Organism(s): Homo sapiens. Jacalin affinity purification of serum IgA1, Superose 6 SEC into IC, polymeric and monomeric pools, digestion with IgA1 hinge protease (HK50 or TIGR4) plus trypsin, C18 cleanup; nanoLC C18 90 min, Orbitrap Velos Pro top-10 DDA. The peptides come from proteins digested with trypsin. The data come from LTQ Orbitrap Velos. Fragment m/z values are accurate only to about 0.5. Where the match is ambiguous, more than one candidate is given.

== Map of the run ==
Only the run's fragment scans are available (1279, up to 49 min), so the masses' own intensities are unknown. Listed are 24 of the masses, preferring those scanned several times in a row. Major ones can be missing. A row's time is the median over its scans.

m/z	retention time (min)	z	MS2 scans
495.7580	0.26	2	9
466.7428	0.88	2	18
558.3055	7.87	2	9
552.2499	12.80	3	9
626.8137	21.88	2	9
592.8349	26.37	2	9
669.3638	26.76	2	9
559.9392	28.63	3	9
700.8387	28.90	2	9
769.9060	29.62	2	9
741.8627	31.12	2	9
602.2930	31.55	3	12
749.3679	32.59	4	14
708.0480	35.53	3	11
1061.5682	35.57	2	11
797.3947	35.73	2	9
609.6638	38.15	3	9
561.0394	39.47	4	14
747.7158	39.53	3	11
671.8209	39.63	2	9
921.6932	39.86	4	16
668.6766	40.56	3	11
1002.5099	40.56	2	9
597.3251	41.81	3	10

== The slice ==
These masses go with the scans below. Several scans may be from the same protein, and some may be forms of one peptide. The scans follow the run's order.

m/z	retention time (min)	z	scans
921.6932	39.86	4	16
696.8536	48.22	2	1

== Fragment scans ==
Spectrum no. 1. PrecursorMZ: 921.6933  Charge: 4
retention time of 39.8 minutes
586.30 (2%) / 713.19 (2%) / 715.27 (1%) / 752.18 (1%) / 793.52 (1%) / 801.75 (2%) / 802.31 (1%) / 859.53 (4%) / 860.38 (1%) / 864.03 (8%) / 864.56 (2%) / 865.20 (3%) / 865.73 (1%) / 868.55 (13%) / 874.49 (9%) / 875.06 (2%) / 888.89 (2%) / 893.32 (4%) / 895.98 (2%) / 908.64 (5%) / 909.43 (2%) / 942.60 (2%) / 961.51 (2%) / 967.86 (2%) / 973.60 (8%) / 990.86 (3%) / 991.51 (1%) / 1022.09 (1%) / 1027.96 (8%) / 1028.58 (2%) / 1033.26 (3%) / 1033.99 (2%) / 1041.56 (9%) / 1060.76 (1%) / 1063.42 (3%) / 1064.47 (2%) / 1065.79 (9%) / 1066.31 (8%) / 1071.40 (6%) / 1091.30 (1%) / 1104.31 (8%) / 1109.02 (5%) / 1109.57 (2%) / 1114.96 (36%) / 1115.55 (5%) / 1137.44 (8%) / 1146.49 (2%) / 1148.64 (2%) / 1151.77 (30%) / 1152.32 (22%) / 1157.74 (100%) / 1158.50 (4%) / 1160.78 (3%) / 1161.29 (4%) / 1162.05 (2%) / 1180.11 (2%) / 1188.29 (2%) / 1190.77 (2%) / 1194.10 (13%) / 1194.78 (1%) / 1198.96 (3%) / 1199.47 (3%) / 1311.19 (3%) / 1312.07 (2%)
Match: NVQFNYPHTSVTDVTQNNFHNYFGGSEIVVAGK [almost certain]
Fragment ions:
859.53,y9
1041.56,y19++
1148.64,y21++
1114.96,y30+++
1157.74,y31+++
1311.19,b22++
874.49,b22+++
1151.77,y31-H2O+++
868.55,b22-H2O+++
1104.31,b19++ or b29+++
860.38,y9 iso1

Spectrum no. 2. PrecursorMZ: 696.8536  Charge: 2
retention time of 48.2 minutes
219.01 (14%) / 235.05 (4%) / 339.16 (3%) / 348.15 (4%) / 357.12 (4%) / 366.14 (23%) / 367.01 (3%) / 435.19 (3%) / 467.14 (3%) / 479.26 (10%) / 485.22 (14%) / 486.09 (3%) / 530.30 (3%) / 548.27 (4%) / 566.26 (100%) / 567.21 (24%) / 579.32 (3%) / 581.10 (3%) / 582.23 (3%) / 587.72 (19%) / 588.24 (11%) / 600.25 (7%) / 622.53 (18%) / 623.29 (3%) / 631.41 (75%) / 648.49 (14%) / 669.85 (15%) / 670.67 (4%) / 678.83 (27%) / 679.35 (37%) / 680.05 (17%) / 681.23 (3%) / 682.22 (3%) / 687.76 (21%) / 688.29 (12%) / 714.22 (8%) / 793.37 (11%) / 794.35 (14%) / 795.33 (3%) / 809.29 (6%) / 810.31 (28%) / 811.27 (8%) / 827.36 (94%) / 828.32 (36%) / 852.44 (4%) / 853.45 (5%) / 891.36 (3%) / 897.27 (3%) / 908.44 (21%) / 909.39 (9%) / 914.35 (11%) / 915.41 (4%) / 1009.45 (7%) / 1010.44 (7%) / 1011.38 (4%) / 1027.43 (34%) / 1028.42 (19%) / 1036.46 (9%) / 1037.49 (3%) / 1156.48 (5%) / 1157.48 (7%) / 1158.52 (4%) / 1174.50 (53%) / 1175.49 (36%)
Match: ENIQDNISLFSL [almost certain]
Fragment ions:
219.01,y2
366.14,y3
479.26,y4
566.26,y5
679.35,y6
793.37,y7
908.44,y8
1036.46,y9
357.12,b3
485.22,b4
600.25,b5
714.22,b6
827.36,b7
914.35,b8
1027.43,b9
1174.50,b10
348.15,y3-H2O
548.27,y5-H2O
891.36,y8-NH3
339.16,b3-H2O
467.14,b4-H2O
582.23,b5-H2O
809.29,b7-H2O
810.31,b7-NH3
897.27,b8-NH3
1009.45,b9-H2O
1010.44,b9-NH3
1156.48,b10-H2O
1157.48,b10-NH3
687.76,prec-H2O++
367.01,y3 iso1
486.09,b4 iso1
567.21,y5 iso1
811.27,b7-NH3 iso1
828.32,b7 iso1
909.39,y8 iso1
915.41,b8 iso1
1011.38,b9-NH3 iso1
1028.42,b9 iso1
1037.49,y9 iso1
1158.52,b10-NH3 iso1
1175.49,b10 iso1

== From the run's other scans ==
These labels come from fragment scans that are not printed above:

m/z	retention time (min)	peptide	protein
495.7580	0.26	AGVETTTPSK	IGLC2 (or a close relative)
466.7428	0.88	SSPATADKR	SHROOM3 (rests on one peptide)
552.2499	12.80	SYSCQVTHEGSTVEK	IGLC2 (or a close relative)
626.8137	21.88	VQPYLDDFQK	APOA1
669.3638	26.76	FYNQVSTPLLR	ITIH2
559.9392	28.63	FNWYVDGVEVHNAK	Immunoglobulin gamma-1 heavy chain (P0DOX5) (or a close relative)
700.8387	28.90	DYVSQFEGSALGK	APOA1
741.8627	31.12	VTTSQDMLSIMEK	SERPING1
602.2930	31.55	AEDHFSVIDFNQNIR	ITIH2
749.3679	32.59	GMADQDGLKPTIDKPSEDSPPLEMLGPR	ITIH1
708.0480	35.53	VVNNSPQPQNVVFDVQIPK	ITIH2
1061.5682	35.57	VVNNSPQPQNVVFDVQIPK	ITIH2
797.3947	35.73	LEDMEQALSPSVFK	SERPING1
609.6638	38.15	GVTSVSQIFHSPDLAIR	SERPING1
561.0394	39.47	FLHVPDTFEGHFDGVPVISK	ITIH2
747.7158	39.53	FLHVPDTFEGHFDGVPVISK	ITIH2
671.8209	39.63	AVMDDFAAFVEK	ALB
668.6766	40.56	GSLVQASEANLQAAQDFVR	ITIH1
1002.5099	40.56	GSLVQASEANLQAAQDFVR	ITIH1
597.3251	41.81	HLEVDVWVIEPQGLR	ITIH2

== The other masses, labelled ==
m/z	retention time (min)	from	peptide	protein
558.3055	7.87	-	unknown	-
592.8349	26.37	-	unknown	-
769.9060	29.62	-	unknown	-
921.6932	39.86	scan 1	NVQFNYPHTSVTDVTQNNFHNYFGGSEIVVAGK	ITIH2
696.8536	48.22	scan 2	ENIQDNISLFSL	ITIH2

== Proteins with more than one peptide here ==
- Scans 1 and 2: 2 peptides of Inter-alpha-trypsin inhibitor heavy chain H2 (ITIH2, P19823). These scans cover residues 440-451 and 500-532 of its 946 residues.